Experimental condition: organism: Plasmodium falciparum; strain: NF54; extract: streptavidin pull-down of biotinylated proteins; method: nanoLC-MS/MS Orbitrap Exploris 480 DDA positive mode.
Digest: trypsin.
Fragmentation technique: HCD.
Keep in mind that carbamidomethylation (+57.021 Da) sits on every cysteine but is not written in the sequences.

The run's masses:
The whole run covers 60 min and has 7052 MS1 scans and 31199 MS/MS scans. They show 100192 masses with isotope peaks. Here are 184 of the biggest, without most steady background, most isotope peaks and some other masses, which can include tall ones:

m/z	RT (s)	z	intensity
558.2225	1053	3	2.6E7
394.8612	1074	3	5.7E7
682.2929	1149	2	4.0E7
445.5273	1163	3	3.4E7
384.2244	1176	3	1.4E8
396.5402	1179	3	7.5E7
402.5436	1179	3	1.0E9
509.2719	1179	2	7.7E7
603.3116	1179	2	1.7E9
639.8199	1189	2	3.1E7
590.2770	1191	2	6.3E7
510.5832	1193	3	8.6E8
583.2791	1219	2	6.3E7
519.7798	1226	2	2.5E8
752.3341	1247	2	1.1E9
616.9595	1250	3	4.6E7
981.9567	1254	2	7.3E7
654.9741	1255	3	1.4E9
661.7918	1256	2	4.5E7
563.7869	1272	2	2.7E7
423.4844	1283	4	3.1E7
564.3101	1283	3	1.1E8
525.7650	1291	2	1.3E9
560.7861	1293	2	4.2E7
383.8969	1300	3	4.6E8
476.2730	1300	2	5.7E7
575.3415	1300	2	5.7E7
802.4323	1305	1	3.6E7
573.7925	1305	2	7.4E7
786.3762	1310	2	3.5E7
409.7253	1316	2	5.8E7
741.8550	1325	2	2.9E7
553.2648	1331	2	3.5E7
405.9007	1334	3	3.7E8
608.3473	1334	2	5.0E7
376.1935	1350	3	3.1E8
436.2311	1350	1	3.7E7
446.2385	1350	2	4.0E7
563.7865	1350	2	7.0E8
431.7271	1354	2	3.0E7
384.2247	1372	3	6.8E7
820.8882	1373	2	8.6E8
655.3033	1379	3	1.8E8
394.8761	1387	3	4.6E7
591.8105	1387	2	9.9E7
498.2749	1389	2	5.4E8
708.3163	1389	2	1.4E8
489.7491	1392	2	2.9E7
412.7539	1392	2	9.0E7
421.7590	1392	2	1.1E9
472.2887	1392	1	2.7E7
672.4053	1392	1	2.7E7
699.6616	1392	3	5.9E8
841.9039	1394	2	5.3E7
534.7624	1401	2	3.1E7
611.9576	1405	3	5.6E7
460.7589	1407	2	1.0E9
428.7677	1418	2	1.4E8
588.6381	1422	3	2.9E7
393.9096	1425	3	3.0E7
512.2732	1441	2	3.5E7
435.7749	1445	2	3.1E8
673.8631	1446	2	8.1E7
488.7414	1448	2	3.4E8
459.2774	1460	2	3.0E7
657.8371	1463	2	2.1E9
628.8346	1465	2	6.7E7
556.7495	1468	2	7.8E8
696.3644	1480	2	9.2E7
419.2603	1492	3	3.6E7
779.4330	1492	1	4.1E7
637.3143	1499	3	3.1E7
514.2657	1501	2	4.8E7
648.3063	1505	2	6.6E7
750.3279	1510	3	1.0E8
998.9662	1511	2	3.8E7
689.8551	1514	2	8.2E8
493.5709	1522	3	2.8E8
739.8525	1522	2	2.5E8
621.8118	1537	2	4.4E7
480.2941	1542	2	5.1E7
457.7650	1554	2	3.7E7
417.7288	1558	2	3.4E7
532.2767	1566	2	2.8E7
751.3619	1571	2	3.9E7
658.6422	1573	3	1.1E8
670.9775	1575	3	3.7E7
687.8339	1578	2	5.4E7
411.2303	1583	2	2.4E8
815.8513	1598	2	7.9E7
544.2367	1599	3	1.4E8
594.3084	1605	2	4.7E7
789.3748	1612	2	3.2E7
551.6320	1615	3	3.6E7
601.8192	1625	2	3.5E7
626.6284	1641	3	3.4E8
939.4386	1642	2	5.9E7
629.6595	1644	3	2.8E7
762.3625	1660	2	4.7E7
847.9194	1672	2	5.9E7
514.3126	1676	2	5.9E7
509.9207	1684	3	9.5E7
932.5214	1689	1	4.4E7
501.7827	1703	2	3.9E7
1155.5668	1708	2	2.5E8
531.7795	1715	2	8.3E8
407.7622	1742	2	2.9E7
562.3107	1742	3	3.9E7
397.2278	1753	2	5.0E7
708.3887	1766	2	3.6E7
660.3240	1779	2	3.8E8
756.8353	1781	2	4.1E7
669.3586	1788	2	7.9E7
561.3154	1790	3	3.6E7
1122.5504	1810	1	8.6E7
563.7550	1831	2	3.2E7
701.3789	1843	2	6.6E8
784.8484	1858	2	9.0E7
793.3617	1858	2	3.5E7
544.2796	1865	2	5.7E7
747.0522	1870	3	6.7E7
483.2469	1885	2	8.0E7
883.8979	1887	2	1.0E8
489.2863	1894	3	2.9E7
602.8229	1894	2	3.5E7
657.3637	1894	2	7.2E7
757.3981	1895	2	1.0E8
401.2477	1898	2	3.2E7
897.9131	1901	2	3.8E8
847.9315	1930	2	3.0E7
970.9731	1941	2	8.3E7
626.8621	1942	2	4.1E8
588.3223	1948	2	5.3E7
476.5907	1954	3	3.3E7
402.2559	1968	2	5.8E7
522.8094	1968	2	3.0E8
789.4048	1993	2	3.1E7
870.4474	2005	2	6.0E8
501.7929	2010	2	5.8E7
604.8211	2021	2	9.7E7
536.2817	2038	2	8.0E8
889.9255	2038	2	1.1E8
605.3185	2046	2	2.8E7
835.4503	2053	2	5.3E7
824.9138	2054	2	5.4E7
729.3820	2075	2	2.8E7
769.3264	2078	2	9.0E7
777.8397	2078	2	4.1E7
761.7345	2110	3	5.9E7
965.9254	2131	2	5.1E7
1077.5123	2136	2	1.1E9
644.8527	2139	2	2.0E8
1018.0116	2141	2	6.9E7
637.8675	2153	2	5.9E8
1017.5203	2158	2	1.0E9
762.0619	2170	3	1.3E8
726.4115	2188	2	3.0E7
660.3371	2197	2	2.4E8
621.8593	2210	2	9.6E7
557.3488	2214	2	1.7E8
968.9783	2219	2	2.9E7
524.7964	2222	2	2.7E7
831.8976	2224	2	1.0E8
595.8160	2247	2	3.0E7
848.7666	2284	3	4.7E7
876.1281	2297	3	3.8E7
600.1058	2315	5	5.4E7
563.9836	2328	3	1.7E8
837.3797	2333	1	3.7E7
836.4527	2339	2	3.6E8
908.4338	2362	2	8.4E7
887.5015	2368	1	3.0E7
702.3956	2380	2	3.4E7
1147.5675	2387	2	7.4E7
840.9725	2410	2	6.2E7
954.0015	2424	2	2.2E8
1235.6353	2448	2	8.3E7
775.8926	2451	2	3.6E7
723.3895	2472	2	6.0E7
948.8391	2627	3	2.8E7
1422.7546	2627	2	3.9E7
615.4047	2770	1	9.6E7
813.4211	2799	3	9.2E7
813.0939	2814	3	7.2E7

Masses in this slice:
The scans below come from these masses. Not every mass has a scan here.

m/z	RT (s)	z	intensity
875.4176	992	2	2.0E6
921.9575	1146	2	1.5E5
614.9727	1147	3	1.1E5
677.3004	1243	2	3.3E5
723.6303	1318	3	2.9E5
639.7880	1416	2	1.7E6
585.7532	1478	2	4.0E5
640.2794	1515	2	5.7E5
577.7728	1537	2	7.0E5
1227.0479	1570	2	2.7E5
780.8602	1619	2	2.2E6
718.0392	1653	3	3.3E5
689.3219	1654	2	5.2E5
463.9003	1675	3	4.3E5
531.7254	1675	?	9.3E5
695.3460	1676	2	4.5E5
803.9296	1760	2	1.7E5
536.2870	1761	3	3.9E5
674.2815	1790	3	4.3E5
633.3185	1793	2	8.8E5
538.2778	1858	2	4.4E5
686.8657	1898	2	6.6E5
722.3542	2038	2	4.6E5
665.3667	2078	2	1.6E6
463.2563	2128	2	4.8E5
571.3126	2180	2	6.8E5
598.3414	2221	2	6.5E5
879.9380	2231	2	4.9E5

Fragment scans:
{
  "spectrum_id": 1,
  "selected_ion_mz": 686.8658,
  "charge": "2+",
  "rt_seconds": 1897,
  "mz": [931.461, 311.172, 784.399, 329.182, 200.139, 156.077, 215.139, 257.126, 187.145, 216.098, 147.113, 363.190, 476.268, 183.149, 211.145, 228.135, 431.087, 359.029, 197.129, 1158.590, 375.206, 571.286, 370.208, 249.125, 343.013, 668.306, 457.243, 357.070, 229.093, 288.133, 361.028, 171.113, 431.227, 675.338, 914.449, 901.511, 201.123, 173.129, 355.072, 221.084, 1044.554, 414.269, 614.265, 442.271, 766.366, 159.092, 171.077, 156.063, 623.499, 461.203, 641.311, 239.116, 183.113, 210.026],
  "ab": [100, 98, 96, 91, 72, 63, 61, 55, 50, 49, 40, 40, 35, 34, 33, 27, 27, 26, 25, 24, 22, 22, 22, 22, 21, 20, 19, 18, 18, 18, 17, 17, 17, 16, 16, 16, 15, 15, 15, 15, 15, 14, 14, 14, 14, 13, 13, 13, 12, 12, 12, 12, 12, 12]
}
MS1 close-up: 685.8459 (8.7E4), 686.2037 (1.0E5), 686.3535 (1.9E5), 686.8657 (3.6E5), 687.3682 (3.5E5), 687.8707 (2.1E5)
Fragment matches: y1+ = 156.077, y2+ = 257.126, y3+ = 370.208, y4+ = 457.243, y5+ = 571.286, y7+ = 784.399, y8+ = 931.461, y9+ = 1044.554, y10+ = 1158.590, b2+ = 215.139, b3+ = 329.182, b4+ = 442.271, y2-H2O+ = 239.116, y6-NH3+ = 668.306, y8-NH3+ = 914.449, b2-H2O+ = 197.129, b3-H2O+ = 311.172, a2+ = 187.145, internal SL-CO = 173.129, internal SL-H2O = 183.113, internal NL-CO = 200.139, internal SL = 201.123, internal TN = 216.098, internal NL = 228.135, internal NN = 229.093, internal NLF = 375.206
Interpretation: ITNLFVNNSLTH 99%

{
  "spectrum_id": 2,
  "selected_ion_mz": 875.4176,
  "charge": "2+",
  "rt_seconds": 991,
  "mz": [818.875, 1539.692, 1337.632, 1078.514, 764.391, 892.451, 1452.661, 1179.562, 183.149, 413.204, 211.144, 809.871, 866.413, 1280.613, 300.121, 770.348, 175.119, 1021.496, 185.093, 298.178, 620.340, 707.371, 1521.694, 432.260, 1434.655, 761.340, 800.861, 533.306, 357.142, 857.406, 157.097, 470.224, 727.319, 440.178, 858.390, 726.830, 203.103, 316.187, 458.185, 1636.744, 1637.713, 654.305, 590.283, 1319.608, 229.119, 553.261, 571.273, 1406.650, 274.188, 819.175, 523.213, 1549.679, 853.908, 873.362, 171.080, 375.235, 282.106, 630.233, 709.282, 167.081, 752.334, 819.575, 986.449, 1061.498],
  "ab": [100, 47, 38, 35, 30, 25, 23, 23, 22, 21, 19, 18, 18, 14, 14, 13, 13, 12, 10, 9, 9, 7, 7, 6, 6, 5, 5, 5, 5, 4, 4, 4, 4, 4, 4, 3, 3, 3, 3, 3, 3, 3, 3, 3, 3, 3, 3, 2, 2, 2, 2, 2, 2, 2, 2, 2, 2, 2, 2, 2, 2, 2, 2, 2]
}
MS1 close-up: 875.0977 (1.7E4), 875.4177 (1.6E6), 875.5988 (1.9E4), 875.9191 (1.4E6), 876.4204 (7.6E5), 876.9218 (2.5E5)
Fragment matches: y1+ = 175.119, y2+ = 274.188, y3+ = 375.235, y4+ = 432.260, y5+ = 533.306, y6+ = 620.340, y7+ = 707.371, y8+ = 764.391, y9+ = 892.451, y10+ = 1021.496, y11+ = 1078.514, y12+ = 1179.562, y12++ = 590.283, y13+ = 1280.613, y14+ = 1337.632, y15+ = 1452.661, y15++ = 726.830, y16+ = 1539.692, y16++ = 770.348, y17+ = 1636.744, y17++ = 818.875, b2+ = 211.144, b3+ = 298.178, b4+ = 413.204, b5+ = 470.224, b6+ = 571.273, b9+ = 858.390, b10+ = 986.449, y11-NH3+ = 1061.498, y15-H2O+ = 1434.655, y16-H2O++ = 761.340, y17-H2O++ = 809.871, b6-H2O+ = 553.261, b7-H2O+ = 654.305, a2+ = 183.149, precursor-H2O++ = 866.413, internal PS-CO = 157.097, internal PS-H2O = 167.081, internal PS = 185.093, internal TT = 203.103, internal PSN(deam) = 300.121, internal PSN(deam)G = 357.142, internal PSN(deam)GT = 458.185
Interpretation: LPSN(deam)GTTGEQGSSTGTVR 99%

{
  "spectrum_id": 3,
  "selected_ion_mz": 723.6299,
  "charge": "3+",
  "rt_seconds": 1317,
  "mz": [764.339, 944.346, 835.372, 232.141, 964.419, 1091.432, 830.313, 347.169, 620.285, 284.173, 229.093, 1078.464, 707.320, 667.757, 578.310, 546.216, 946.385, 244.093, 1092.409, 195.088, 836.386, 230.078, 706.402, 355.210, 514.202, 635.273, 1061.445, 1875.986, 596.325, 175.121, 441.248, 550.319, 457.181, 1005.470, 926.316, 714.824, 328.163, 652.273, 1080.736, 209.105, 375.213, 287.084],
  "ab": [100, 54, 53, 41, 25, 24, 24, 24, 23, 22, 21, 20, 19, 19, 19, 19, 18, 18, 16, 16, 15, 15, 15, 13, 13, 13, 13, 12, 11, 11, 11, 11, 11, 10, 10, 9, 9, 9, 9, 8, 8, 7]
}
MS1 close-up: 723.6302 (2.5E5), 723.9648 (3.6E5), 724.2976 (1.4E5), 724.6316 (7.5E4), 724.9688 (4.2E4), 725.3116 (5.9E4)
Fragment matches: y1+ = 175.121, y2+ = 232.141, y3+ = 347.169, y5+ = 620.285, y6+ = 707.320, y7+ = 764.339, y8+ = 835.372, y9+ = 964.419, y10+ = 1078.464, b2+ = 195.088, b4+ = 457.181, b4++ = 229.093, b5+ = 514.202, b9+ = 830.313, b10+ = 944.346, b11+ = 1091.432, b11++ = 546.216, b13++ = 667.757, y10-NH3+ = 1061.445, internal DN = 230.078, internal NE = 244.093
Interpretation: HGFDGSGGDNFNEAGSCIDGR 99%

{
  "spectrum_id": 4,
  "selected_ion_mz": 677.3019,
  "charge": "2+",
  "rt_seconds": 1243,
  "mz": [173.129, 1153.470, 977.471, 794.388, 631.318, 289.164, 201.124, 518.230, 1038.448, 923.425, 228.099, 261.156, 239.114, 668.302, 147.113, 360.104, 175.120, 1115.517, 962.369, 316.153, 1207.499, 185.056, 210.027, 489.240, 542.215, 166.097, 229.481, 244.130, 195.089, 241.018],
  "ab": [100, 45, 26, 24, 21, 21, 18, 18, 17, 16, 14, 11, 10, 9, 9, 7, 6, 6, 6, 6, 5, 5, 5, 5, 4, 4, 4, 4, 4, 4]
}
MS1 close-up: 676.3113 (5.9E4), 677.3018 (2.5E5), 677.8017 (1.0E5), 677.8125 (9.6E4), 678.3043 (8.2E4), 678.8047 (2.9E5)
Fragment matches: y1+ = 175.120, y2+ = 289.164, y4+ = 518.230, y5+ = 631.318, y6+ = 794.388, y7+ = 923.425, y8+ = 1038.448, y9+ = 1153.470, b2+ = 201.124, b3+ = 316.153, b5-H2O+ = 542.215, a2+ = 173.129, precursor-H2O++ = 668.302, internal DDE = 360.104
Interpretation: SIDDEYINDNR 99%

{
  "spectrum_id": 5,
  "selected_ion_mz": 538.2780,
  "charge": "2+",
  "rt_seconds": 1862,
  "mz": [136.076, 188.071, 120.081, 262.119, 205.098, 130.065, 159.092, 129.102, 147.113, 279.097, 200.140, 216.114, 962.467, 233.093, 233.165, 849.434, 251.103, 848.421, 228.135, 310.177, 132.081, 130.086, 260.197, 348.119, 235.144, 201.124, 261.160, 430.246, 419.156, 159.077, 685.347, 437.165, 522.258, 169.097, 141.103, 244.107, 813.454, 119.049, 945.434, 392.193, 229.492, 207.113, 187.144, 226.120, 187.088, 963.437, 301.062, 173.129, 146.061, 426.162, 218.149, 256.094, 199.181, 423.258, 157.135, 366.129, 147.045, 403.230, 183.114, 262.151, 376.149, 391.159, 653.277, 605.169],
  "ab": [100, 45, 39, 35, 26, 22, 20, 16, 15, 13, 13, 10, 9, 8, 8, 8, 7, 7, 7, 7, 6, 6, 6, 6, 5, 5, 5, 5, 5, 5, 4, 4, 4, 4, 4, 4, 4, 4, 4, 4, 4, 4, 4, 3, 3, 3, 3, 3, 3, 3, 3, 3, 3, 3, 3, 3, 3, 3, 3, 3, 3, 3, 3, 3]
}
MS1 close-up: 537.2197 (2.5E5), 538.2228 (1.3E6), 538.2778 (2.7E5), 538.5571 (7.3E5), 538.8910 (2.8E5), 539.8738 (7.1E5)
Fragment matches: y1+ = 147.113, y2+ = 310.177, y3+ = 423.258, y5+ = 685.347, y6+ = 848.421, y7+ = 962.467, b2+ = 228.135, y1-H2O+ = 129.102, y1-NH3+ = 130.086, y7-NH3+ = 945.434, a2+ = 200.140, Imm-F = 120.081, Imm-Y = 136.076
Interpretation: INYDFLYK 98%

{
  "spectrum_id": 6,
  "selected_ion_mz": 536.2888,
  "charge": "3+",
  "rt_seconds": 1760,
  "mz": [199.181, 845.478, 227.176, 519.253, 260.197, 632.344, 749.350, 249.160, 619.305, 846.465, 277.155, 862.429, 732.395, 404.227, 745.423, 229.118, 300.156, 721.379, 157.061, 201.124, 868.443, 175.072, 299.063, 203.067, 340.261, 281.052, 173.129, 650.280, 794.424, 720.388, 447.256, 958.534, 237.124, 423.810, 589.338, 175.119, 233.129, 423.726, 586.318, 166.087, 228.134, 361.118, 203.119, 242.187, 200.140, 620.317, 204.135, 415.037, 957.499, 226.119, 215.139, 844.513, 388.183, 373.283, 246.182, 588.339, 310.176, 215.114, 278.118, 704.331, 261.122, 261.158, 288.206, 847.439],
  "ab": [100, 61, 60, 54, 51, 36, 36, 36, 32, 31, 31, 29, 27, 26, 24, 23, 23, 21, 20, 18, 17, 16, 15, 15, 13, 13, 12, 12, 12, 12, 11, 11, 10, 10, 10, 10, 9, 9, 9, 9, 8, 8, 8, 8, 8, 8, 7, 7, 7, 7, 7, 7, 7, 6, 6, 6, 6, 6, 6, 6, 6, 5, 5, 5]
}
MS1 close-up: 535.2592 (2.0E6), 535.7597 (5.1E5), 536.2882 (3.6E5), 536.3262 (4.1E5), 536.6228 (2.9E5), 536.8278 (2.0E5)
Fragment matches: y1+ = 175.119, y4+ = 404.227, y5+ = 519.253, y6+ = 632.344, y7+ = 745.423, b5+ = 650.280, b6+ = 749.350, b7+ = 862.429, y2-NH3+ = 215.114, b8-H2O+ = 957.499, internal ILI = 340.261
Interpretation: KENYDVILIDTAGR 99%

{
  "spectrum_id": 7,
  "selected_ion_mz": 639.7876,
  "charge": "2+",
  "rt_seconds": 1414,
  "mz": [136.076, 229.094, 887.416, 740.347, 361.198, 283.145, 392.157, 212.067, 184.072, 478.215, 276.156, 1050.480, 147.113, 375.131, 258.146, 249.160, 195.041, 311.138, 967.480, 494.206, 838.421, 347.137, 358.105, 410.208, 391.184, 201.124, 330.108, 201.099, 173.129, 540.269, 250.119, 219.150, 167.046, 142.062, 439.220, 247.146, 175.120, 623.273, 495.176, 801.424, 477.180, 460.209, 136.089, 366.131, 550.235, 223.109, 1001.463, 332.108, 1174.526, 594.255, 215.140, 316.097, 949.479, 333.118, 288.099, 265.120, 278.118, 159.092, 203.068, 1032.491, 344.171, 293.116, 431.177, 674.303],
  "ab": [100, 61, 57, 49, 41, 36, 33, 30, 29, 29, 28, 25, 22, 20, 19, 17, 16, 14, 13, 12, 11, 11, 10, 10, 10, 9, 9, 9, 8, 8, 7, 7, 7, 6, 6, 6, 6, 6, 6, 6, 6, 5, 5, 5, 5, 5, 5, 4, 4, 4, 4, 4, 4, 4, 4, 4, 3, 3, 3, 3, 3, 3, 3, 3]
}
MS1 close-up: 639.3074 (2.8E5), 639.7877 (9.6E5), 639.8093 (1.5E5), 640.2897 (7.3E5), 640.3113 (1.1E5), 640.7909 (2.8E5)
Fragment matches: y1+ = 147.113, y2+ = 276.156, y3+ = 391.184, y4+ = 478.215, y6+ = 740.347, y7+ = 887.416, y8+ = 1050.480, b2+ = 229.094, b3+ = 392.157, y2-H2O+ = 258.146, y4-H2O+ = 460.209, y5-H2O+ = 623.273, b2-NH3+ = 212.067, b3-NH3+ = 375.131, a2+ = 201.099, internal SD = 203.068, internal FV-CO = 219.150, internal FV = 247.146, internal YF-CO = 283.145, internal YF = 311.138, internal SDE = 332.108, internal YSD = 366.131, internal YFV = 410.208, internal YSDE = 495.176, Imm-Y = 136.076
Interpretation: NNYFVYSDEK 99%

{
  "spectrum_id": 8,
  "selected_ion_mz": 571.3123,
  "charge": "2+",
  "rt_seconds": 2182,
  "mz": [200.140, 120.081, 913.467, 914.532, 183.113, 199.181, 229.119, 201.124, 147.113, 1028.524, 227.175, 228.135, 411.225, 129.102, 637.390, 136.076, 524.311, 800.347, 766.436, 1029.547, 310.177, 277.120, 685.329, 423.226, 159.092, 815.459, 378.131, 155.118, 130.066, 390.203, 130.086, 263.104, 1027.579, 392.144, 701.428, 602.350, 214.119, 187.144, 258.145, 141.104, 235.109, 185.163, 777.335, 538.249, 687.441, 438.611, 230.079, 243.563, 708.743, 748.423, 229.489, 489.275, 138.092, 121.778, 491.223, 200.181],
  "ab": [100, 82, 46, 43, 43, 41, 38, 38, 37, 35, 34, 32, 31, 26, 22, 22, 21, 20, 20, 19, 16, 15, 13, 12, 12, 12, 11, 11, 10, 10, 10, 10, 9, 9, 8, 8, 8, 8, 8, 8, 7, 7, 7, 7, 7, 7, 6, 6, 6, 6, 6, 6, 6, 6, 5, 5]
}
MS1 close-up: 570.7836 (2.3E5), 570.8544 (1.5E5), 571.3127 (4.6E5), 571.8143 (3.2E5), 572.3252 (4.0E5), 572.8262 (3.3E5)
Fragment matches: y1+ = 147.113, y2+ = 310.177, y3+ = 411.225, y4+ = 524.311, y5+ = 637.390, y6+ = 766.436, y8+ = 1028.524, b2+ = 229.119, y1-H2O+ = 129.102, y1-NH3+ = 130.086, y6-H2O+ = 748.423, a2+ = 201.124, internal FEI = 390.203, internal DFE = 392.144, Imm-F = 120.081, Imm-Y = 136.076
Interpretation: LDFEILTYK 99%

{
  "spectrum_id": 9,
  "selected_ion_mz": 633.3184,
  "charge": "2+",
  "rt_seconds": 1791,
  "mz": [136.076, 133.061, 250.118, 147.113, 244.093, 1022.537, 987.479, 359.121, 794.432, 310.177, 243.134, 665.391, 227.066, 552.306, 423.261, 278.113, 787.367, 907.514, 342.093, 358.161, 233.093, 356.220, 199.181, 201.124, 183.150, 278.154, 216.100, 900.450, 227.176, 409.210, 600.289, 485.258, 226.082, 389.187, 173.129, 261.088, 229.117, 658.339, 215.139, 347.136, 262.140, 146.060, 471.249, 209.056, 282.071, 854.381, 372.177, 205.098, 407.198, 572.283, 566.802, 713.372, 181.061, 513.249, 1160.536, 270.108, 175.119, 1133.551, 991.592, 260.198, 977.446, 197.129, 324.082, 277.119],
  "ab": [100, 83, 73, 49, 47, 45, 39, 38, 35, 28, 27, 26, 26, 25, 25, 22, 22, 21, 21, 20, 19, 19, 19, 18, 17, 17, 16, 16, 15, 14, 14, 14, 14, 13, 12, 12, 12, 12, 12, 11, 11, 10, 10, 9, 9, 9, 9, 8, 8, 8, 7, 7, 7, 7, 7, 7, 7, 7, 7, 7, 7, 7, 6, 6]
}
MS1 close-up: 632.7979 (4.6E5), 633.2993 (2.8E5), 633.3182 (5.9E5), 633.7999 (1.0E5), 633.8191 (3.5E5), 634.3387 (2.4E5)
Fragment matches: y1+ = 147.113, y2+ = 310.177, y3+ = 423.261, y4+ = 552.306, y5+ = 665.391, y6+ = 794.432, y7+ = 907.514, y8+ = 1022.537, b2+ = 244.093, b3+ = 359.121, y9-H2O++ = 566.802, b2-H2O+ = 226.082, b2-NH3+ = 227.066, b3-NH3+ = 342.093, a2+ = 216.100, internal DL-CO = 201.124, internal LE-CO = 215.139, internal DL = 229.117, internal LE = 243.134, internal LEI = 356.220, internal DLE = 358.161, internal EIE = 372.177, internal DLEI = 471.249, Imm-Y = 136.076
Interpretation: DQDLEIELYK 99%
Apparently also in the isolation window: NYSLTNYFDK [z=2] - y2+ = 262.140, b2+ = 278.113, y3+ = 409.210, y6+ = 787.367, y7+ = 900.450, y8+ = 987.479

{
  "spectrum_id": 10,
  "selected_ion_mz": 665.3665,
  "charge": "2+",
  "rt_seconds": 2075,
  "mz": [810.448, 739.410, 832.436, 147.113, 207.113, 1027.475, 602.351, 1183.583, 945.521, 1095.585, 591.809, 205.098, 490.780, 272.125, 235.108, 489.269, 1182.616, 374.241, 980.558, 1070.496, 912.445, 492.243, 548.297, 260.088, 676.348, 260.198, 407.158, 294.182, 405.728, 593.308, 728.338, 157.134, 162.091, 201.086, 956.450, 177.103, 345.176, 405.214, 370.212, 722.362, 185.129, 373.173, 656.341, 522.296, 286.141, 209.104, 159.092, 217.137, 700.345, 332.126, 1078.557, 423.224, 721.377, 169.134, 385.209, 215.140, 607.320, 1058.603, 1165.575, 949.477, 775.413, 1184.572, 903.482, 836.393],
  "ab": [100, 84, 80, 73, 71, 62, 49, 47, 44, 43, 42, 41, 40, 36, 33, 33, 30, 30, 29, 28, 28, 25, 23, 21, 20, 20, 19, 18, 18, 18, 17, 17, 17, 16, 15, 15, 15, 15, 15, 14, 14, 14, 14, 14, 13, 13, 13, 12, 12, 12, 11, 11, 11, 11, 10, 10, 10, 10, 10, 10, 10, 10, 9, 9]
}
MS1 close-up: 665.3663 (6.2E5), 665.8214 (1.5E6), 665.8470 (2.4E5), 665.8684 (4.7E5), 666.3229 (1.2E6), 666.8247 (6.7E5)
Fragment matches: y5+ = 676.348, y6+ = 775.413, y7+ = 832.436, y8+ = 945.521, y9+ = 1058.603, b2+ = 201.086, b3+ = 272.125, b4+ = 385.209
Interpretation: EAALLGVEIMQR 90%

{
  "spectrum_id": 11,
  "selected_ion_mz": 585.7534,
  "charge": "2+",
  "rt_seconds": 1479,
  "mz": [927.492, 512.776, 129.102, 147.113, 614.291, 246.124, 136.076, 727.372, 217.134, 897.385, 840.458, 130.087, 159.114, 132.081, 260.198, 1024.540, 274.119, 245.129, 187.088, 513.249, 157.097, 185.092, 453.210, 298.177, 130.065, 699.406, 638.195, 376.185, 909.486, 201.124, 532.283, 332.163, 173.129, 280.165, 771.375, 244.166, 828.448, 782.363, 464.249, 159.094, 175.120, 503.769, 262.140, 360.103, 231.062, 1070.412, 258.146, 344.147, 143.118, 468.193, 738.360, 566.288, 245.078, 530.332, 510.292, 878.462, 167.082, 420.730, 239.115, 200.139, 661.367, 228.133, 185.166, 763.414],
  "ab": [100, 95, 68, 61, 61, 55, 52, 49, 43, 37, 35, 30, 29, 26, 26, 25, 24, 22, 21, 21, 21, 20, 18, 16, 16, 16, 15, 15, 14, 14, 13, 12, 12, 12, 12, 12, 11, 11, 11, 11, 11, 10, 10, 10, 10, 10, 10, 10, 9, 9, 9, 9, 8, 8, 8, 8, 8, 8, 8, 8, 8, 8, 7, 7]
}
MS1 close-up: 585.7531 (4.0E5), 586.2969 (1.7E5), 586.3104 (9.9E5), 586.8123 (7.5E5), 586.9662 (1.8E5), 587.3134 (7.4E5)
Fragment matches: y1+ = 147.113, y2+ = 260.198, y6+ = 782.363, y7+ = 897.385, b2+ = 274.119, y1-H2O+ = 129.102, y1-NH3+ = 130.087, a2+ = 246.124, internal DDE = 360.103, Imm-Y = 136.076, Imm-W = 159.094
Interpretation: SWDDEYDIK 95%

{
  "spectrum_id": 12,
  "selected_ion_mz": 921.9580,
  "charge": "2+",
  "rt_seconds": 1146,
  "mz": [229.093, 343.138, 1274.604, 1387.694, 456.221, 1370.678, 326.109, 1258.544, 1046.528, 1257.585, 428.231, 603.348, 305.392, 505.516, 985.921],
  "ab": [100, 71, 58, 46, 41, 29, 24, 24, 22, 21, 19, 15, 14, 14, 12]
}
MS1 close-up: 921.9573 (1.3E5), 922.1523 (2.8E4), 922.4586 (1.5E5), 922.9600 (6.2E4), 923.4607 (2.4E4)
Fragment matches: y5+ = 603.348, y9+ = 1046.528, y11+ = 1274.604, y12+ = 1387.694, b2+ = 229.093, b3+ = 343.138, b4+ = 456.221, y11-NH3+ = 1257.585, y12-NH3+ = 1370.678, b3-NH3+ = 326.109
Interpretation: NNNIINNNTNNTNQIK 90%

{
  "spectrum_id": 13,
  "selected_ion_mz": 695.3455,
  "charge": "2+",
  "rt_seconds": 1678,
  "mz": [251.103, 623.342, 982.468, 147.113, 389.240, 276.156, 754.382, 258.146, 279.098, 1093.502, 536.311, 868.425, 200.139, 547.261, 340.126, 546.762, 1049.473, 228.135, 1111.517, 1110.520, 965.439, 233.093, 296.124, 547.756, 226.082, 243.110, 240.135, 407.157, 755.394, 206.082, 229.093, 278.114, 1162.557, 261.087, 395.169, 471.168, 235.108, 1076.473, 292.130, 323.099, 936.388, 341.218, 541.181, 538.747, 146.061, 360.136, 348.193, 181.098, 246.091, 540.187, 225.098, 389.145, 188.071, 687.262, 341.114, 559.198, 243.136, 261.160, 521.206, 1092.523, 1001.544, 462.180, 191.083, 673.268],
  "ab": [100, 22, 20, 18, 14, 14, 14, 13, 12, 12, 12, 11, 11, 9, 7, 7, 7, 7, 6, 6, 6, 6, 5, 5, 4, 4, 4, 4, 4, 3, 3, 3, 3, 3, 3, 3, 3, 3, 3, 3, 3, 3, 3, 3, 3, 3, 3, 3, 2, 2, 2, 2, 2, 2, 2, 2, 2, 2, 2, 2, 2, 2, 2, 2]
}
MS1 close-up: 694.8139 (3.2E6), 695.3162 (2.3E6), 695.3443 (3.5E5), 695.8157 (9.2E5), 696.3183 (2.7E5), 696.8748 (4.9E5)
Fragment matches: y1+ = 147.113, y7+ = 936.388, y8+ = 1049.473, y9+ = 1162.557, b2+ = 228.135, b3+ = 341.218, a2+ = 200.139
Interpretation: NLILNDMEHYK 90%
Apparently also in the isolation window: DYQNNMSFLEK [z=2] - y2+ = 276.156, b2+ = 279.098, y3+ = 389.240, b3+ = 407.157, y4+ = 536.311, y5+ = 623.342, y6+ = 754.382, y7+ = 868.425, y8+ = 982.468, y9+ = 1110.520

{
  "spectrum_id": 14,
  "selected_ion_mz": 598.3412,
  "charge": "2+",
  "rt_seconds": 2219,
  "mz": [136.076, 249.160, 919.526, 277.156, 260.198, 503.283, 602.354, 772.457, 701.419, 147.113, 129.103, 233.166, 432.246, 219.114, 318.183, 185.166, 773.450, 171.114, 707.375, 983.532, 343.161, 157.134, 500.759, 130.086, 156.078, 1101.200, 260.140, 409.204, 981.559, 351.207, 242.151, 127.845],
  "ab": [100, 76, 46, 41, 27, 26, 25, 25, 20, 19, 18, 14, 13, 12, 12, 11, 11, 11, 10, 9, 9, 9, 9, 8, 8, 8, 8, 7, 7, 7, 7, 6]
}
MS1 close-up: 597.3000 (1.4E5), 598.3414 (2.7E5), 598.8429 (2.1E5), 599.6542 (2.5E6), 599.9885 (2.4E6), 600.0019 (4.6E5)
Fragment matches: y1+ = 147.113, y2+ = 260.198, y4+ = 432.246, y5+ = 503.283, y6+ = 602.354, y7+ = 701.419, y8+ = 772.457, y9+ = 919.526, b2+ = 277.156, y1-H2O+ = 129.103, y1-NH3+ = 130.086, a2+ = 249.160, internal AV = 171.114, internal FA = 219.114, internal FAV = 318.183, internal VAGD = 343.161, Imm-Y = 136.076
Interpretation: YLFAVVAGDLK 99%

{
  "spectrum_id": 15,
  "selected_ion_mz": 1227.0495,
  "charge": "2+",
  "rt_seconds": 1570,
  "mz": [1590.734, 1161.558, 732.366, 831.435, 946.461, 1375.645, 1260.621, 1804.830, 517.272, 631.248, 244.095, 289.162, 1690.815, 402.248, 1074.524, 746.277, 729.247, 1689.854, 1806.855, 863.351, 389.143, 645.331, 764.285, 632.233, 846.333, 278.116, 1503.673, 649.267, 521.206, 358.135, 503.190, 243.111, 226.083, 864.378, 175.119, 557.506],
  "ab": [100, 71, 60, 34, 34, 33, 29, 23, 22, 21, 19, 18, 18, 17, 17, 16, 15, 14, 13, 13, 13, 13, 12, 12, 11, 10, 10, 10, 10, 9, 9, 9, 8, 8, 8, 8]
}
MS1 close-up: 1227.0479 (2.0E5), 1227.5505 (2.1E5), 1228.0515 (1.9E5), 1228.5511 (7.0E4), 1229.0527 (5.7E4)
Fragment matches: y1+ = 175.119, y2+ = 289.162, y3+ = 402.248, y4+ = 517.272, y5+ = 645.331, y6+ = 732.366, y7+ = 831.435, y8+ = 946.461, y9+ = 1074.524, y10+ = 1161.558, y11+ = 1260.621, y12+ = 1375.645, y14+ = 1590.734, y16+ = 1804.830, b2+ = 244.095, b4+ = 521.206, b5+ = 649.267, b6+ = 764.285, b7+ = 863.351, b2-H2O+ = 226.083, b3-H2O+ = 389.143, b4-H2O+ = 503.190, b5-H2O+ = 631.248, b5-NH3+ = 632.233, b6-H2O+ = 746.277, b7-NH3+ = 846.333, internal NQ = 243.111, internal NY = 278.116, internal NQD = 358.135
Interpretation: ENYNQDVSQDVSQDVSQDINR 99%

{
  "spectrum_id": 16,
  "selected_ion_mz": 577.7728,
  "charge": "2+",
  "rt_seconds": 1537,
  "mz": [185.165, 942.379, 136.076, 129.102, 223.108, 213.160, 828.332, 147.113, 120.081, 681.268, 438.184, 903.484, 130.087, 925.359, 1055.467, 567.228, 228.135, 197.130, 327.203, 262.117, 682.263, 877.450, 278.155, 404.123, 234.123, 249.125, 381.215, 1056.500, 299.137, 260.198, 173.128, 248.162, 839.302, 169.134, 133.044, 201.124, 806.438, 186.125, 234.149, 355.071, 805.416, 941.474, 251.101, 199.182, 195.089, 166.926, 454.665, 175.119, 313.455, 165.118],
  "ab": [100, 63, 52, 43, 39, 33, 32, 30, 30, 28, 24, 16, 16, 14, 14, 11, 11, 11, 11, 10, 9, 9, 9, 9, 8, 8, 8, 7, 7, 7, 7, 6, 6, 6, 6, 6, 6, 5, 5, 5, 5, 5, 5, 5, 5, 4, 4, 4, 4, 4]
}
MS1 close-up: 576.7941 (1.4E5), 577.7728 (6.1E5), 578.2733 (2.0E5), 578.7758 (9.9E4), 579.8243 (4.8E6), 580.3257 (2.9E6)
Fragment matches: y1+ = 147.113, y2+ = 278.155, y3+ = 438.184, y4+ = 567.228, y5+ = 681.268, y6+ = 828.332, y7+ = 942.379, y8+ = 1055.467, b2+ = 213.160, b3+ = 327.203, y1-H2O+ = 129.102, y1-NH3+ = 130.087, y7-NH3+ = 925.359, a2+ = 185.165, internal LN = 228.135, internal NF-CO = 234.123, internal NF = 262.117, internal NEC = 404.123, Imm-F = 120.081, Imm-C(cam) = 133.044
Interpretation: VLNFNECMK 99%

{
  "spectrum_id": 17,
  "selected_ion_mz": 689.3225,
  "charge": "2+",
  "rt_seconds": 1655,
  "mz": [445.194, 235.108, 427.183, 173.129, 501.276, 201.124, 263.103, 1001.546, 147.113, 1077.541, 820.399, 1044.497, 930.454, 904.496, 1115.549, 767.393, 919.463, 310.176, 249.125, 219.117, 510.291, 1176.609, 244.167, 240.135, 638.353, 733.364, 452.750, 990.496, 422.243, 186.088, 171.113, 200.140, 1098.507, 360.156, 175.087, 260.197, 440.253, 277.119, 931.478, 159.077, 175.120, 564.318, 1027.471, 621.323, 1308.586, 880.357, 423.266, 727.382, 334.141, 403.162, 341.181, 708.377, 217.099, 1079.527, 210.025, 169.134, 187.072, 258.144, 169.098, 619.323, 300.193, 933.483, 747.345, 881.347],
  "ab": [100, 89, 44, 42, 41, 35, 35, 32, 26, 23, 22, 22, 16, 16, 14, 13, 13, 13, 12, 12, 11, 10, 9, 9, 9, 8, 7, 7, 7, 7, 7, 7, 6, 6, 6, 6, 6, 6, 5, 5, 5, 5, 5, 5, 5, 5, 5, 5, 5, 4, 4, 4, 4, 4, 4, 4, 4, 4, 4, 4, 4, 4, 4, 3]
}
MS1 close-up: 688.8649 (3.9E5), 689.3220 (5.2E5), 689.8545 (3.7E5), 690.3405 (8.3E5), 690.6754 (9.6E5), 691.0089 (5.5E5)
Fragment matches: y1+ = 147.113, y2+ = 310.176, y3+ = 423.266, y4+ = 510.291, y5+ = 638.353, y6+ = 767.393, y7+ = 930.454, y8+ = 1044.497, y9+ = 1115.549, b2+ = 263.103, b3+ = 334.141, y5-NH3+ = 621.323, y8-NH3+ = 1027.471, y9-NH3+ = 1098.507, a2+ = 235.108
Interpretation: DFANYEQSLYK 99%

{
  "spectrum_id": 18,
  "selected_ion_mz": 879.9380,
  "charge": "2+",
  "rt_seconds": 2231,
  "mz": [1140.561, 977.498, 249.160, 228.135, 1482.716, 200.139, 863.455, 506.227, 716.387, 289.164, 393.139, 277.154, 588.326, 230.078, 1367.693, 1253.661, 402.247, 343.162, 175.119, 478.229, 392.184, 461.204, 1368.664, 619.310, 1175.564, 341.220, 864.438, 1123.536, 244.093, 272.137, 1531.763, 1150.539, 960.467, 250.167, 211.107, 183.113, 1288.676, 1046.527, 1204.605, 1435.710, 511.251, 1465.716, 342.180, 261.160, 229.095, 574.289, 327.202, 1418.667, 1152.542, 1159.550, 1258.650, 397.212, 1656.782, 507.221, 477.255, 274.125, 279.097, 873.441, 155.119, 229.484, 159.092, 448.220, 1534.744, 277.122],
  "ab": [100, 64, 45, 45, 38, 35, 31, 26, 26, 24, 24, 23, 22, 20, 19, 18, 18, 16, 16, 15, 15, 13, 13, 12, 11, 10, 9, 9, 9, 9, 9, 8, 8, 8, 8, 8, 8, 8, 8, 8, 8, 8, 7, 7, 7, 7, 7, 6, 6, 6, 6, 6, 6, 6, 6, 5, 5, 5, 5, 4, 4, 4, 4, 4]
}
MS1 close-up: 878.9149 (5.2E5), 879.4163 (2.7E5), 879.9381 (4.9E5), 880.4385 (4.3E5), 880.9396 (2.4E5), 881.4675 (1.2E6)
Fragment matches: y1+ = 175.119, y2+ = 289.164, y3+ = 402.247, y4+ = 588.326, y5+ = 716.387, y6+ = 863.455, y7+ = 977.498, y8+ = 1140.561, y9+ = 1253.661, y10+ = 1367.693, y11+ = 1482.716, b2+ = 277.154, b3+ = 392.184, b4+ = 506.227, b5+ = 619.310, y2-NH3+ = 272.137, y7-NH3+ = 960.467, y8-NH3+ = 1123.536, a2+ = 249.160, a4+ = 478.229, internal NL-CO = 200.139, internal NL = 228.135, internal DN = 230.078, internal YD = 279.097, internal DNL = 343.162, internal YDN = 393.139, Imm-W = 159.092
Interpretation: IYDNLYNFQWINR 99%

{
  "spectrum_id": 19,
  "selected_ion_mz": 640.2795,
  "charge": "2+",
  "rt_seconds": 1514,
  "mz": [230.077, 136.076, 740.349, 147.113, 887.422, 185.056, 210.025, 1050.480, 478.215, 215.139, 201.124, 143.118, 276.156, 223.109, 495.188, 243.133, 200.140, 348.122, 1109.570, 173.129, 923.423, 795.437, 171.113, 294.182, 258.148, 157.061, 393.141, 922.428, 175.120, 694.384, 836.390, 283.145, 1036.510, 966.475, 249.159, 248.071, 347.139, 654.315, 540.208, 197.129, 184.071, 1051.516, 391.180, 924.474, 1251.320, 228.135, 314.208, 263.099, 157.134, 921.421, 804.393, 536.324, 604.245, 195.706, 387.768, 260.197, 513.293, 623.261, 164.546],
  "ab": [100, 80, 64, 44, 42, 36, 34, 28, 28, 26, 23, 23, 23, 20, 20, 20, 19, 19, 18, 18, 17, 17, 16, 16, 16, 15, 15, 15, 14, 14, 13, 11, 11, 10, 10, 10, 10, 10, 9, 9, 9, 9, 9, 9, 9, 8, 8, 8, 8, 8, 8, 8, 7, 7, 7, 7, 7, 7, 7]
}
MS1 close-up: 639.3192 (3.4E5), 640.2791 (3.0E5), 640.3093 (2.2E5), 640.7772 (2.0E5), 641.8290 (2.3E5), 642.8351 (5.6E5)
Against scan 7, the neutral mass is about 0.98 Da heavier. Shared peaks include that scan's y1+, y2+, y3+, y4+, y6+, y7+ and y8+. Shifted by that mass: that scan's b2+ to 230.077, b3+ to 393.141.
Fragment matches: y1+ = 147.113, y2+ = 276.156, y3+ = 391.180, y4+ = 478.215, y6+ = 740.349, y7+ = 887.422, y8+ = 1050.480, b2+ = 230.077, b3+ = 393.141, b4+ = 540.208, y2-H2O+ = 258.148, y5-H2O+ = 623.261, Imm-Y = 136.076
Interpretation: N(deam)NYFVYSDEK 50%; else NN(deam)YFVYSDEK 50%

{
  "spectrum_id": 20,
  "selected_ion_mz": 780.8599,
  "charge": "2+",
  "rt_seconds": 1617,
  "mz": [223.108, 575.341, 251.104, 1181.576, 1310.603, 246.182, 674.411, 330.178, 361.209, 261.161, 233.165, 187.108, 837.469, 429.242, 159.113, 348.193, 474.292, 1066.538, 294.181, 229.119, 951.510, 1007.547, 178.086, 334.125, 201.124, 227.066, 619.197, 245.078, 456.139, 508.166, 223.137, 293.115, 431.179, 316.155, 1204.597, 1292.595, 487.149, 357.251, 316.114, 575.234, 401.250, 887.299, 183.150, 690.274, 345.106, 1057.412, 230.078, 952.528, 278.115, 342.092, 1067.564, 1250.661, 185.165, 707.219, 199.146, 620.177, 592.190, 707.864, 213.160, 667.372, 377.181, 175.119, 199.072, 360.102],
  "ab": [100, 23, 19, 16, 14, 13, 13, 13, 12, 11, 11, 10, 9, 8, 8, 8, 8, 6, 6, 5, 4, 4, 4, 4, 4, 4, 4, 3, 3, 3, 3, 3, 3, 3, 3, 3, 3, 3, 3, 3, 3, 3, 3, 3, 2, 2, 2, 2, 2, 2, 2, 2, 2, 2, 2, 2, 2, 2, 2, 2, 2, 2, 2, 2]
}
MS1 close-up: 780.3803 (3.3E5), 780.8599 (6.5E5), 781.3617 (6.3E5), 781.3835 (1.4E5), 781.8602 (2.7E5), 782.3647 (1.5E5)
Fragment matches: y2+ = 246.182, y3+ = 361.209, y4+ = 474.292, y5+ = 575.341, y6+ = 674.411, y7+ = 837.469, y8+ = 951.510, y9+ = 1066.538, y10+ = 1181.576, y11+ = 1310.603, b2+ = 251.104, b7+ = 887.299, y11-H2O+ = 1292.595, b5-H2O+ = 592.190, b6-NH3+ = 707.219, a2+ = 223.108, internal VT = 201.124, internal ED-H2O = 227.066, internal ID = 229.119, internal DN = 230.078, internal ED = 245.078, internal NY = 278.115, internal YE = 293.115, internal EDD-H2O = 342.092, internal DDN = 345.106, internal EDD = 360.102, internal NYV = 377.181, internal DDNY = 508.166
Interpretation: SYEDDNYVTIDVK 99%

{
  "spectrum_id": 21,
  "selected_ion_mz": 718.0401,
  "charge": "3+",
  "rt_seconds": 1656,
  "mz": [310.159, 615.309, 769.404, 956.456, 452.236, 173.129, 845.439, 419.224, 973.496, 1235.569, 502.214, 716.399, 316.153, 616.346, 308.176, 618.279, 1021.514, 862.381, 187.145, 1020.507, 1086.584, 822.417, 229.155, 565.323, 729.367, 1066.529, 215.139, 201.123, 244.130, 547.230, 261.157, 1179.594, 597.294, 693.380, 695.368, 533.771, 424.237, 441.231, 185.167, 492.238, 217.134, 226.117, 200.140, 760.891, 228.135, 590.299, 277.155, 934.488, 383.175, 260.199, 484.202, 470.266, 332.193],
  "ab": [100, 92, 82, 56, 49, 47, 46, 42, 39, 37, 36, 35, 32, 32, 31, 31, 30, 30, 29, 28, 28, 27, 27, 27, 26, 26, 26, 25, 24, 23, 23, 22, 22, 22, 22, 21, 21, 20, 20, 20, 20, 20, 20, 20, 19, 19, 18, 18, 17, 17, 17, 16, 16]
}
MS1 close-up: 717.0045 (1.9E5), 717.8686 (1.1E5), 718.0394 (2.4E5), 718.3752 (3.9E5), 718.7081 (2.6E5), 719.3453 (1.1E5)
Fragment matches: y3+ = 332.193, y4+ = 419.224, y6++ = 308.176, y7+ = 716.399, y8+ = 845.439, y9+ = 973.496, y10+ = 1086.584, y12++ = 769.404, b2+ = 244.130, b4+ = 502.214, b5+ = 615.309, b7+ = 1066.529, b7++ = 533.771, b8+ = 1179.594, b8++ = 590.299, y2-H2O+ = 200.140, y2-NH3+ = 201.123, y9-NH3+ = 956.456, y12-NH3++ = 760.891, b2-H2O+ = 226.117, b4-H2O+ = 484.202, b5-H2O+ = 597.294, internal PK(bio)-CO = 424.237, internal PK(bio) = 452.236, internal PK(bio)IQ = 693.380, internal PK(bio)IQE = 822.417
Interpretation: DKEEIPK(bio)IQETPVSNAK 90%

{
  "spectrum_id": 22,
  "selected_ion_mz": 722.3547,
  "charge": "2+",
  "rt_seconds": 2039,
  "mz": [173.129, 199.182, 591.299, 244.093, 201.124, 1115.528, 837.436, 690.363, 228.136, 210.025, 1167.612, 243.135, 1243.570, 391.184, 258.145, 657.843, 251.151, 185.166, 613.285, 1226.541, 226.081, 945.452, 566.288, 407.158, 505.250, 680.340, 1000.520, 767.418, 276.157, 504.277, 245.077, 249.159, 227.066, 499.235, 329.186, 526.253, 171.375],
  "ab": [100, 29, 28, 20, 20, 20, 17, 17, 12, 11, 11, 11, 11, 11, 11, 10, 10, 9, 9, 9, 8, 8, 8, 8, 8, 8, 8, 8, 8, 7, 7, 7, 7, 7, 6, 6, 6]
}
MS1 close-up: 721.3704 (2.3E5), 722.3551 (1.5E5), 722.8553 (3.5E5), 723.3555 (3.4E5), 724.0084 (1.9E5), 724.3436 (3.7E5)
Fragment matches: y2+ = 276.157, y3+ = 391.184, y5+ = 591.299, y6+ = 690.363, y7+ = 837.436, y9+ = 1115.528, b2+ = 201.124, b3+ = 329.186, y2-H2O+ = 258.145, y10-H2O++ = 613.285, a2+ = 173.129, internal DE-H2O = 227.066, internal QD = 244.093, internal DE = 245.077, internal QDY = 407.158
Interpretation: SIQDYFVSLDEK 99%

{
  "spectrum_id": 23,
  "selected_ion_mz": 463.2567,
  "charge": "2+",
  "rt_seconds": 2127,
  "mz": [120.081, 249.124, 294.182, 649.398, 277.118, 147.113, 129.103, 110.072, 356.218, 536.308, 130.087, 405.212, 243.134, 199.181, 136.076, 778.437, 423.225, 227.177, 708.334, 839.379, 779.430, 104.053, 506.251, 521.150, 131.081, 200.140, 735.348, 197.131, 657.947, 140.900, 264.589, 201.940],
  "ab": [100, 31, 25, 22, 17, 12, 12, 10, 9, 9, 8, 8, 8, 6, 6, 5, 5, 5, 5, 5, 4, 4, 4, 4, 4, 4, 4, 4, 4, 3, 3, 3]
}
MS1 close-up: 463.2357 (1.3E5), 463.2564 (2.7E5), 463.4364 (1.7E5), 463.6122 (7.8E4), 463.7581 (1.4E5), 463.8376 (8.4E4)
Fragment matches: y1+ = 147.113, y2+ = 294.182, y3+ = 423.225, y4+ = 536.308, y5+ = 649.398, y6+ = 778.437, b2+ = 277.118, y1-H2O+ = 129.103, y1-NH3+ = 130.087, y3-H2O+ = 405.212, a2+ = 249.124, internal LL-CO = 199.181, internal LL = 227.177, internal EL = 243.134, internal ELL = 356.218, Imm-F = 120.081
Interpretation: FELLEFK 99%

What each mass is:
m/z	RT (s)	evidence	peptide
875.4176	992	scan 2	LPSN(deam)GTTGEQGSSTGTVR
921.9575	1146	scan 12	NNNIINNNTNNTNQIK
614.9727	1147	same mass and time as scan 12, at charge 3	NNNIINNNTNNTNQIK
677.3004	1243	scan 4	SIDDEYINDNR
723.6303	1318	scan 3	HGFDGSGGDNFNEAGSCIDGR
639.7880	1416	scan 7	NNYFVYSDEK
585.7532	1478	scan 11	SWDDEYDIK
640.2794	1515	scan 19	N(deam)NYFVYSDEK (site uncertain)
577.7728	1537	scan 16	VLNFNECMK
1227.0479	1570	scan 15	ENYNQDVSQDVSQDVSQDINR
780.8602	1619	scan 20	SYEDDNYVTIDVK
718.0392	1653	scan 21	DKEEIPK(bio)IQETPVSNAK
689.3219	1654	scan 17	DFANYEQSLYK
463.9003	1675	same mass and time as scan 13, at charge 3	NLILNDMEHYK
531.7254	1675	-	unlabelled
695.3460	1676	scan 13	NLILNDMEHYK
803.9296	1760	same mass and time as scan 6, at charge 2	KENYDVILIDTAGR
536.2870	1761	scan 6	KENYDVILIDTAGR
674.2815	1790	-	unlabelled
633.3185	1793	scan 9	DQDLEIELYK
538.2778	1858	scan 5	INYDFLYK
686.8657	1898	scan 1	ITNLFVNNSLTH
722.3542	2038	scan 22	SIQDYFVSLDEK
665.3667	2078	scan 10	EAALLGVEIMQR
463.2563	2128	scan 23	FELLEFK
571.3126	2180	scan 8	LDFEILTYK
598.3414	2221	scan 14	YLFAVVAGDLK
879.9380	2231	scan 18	IYDNLYNFQWINR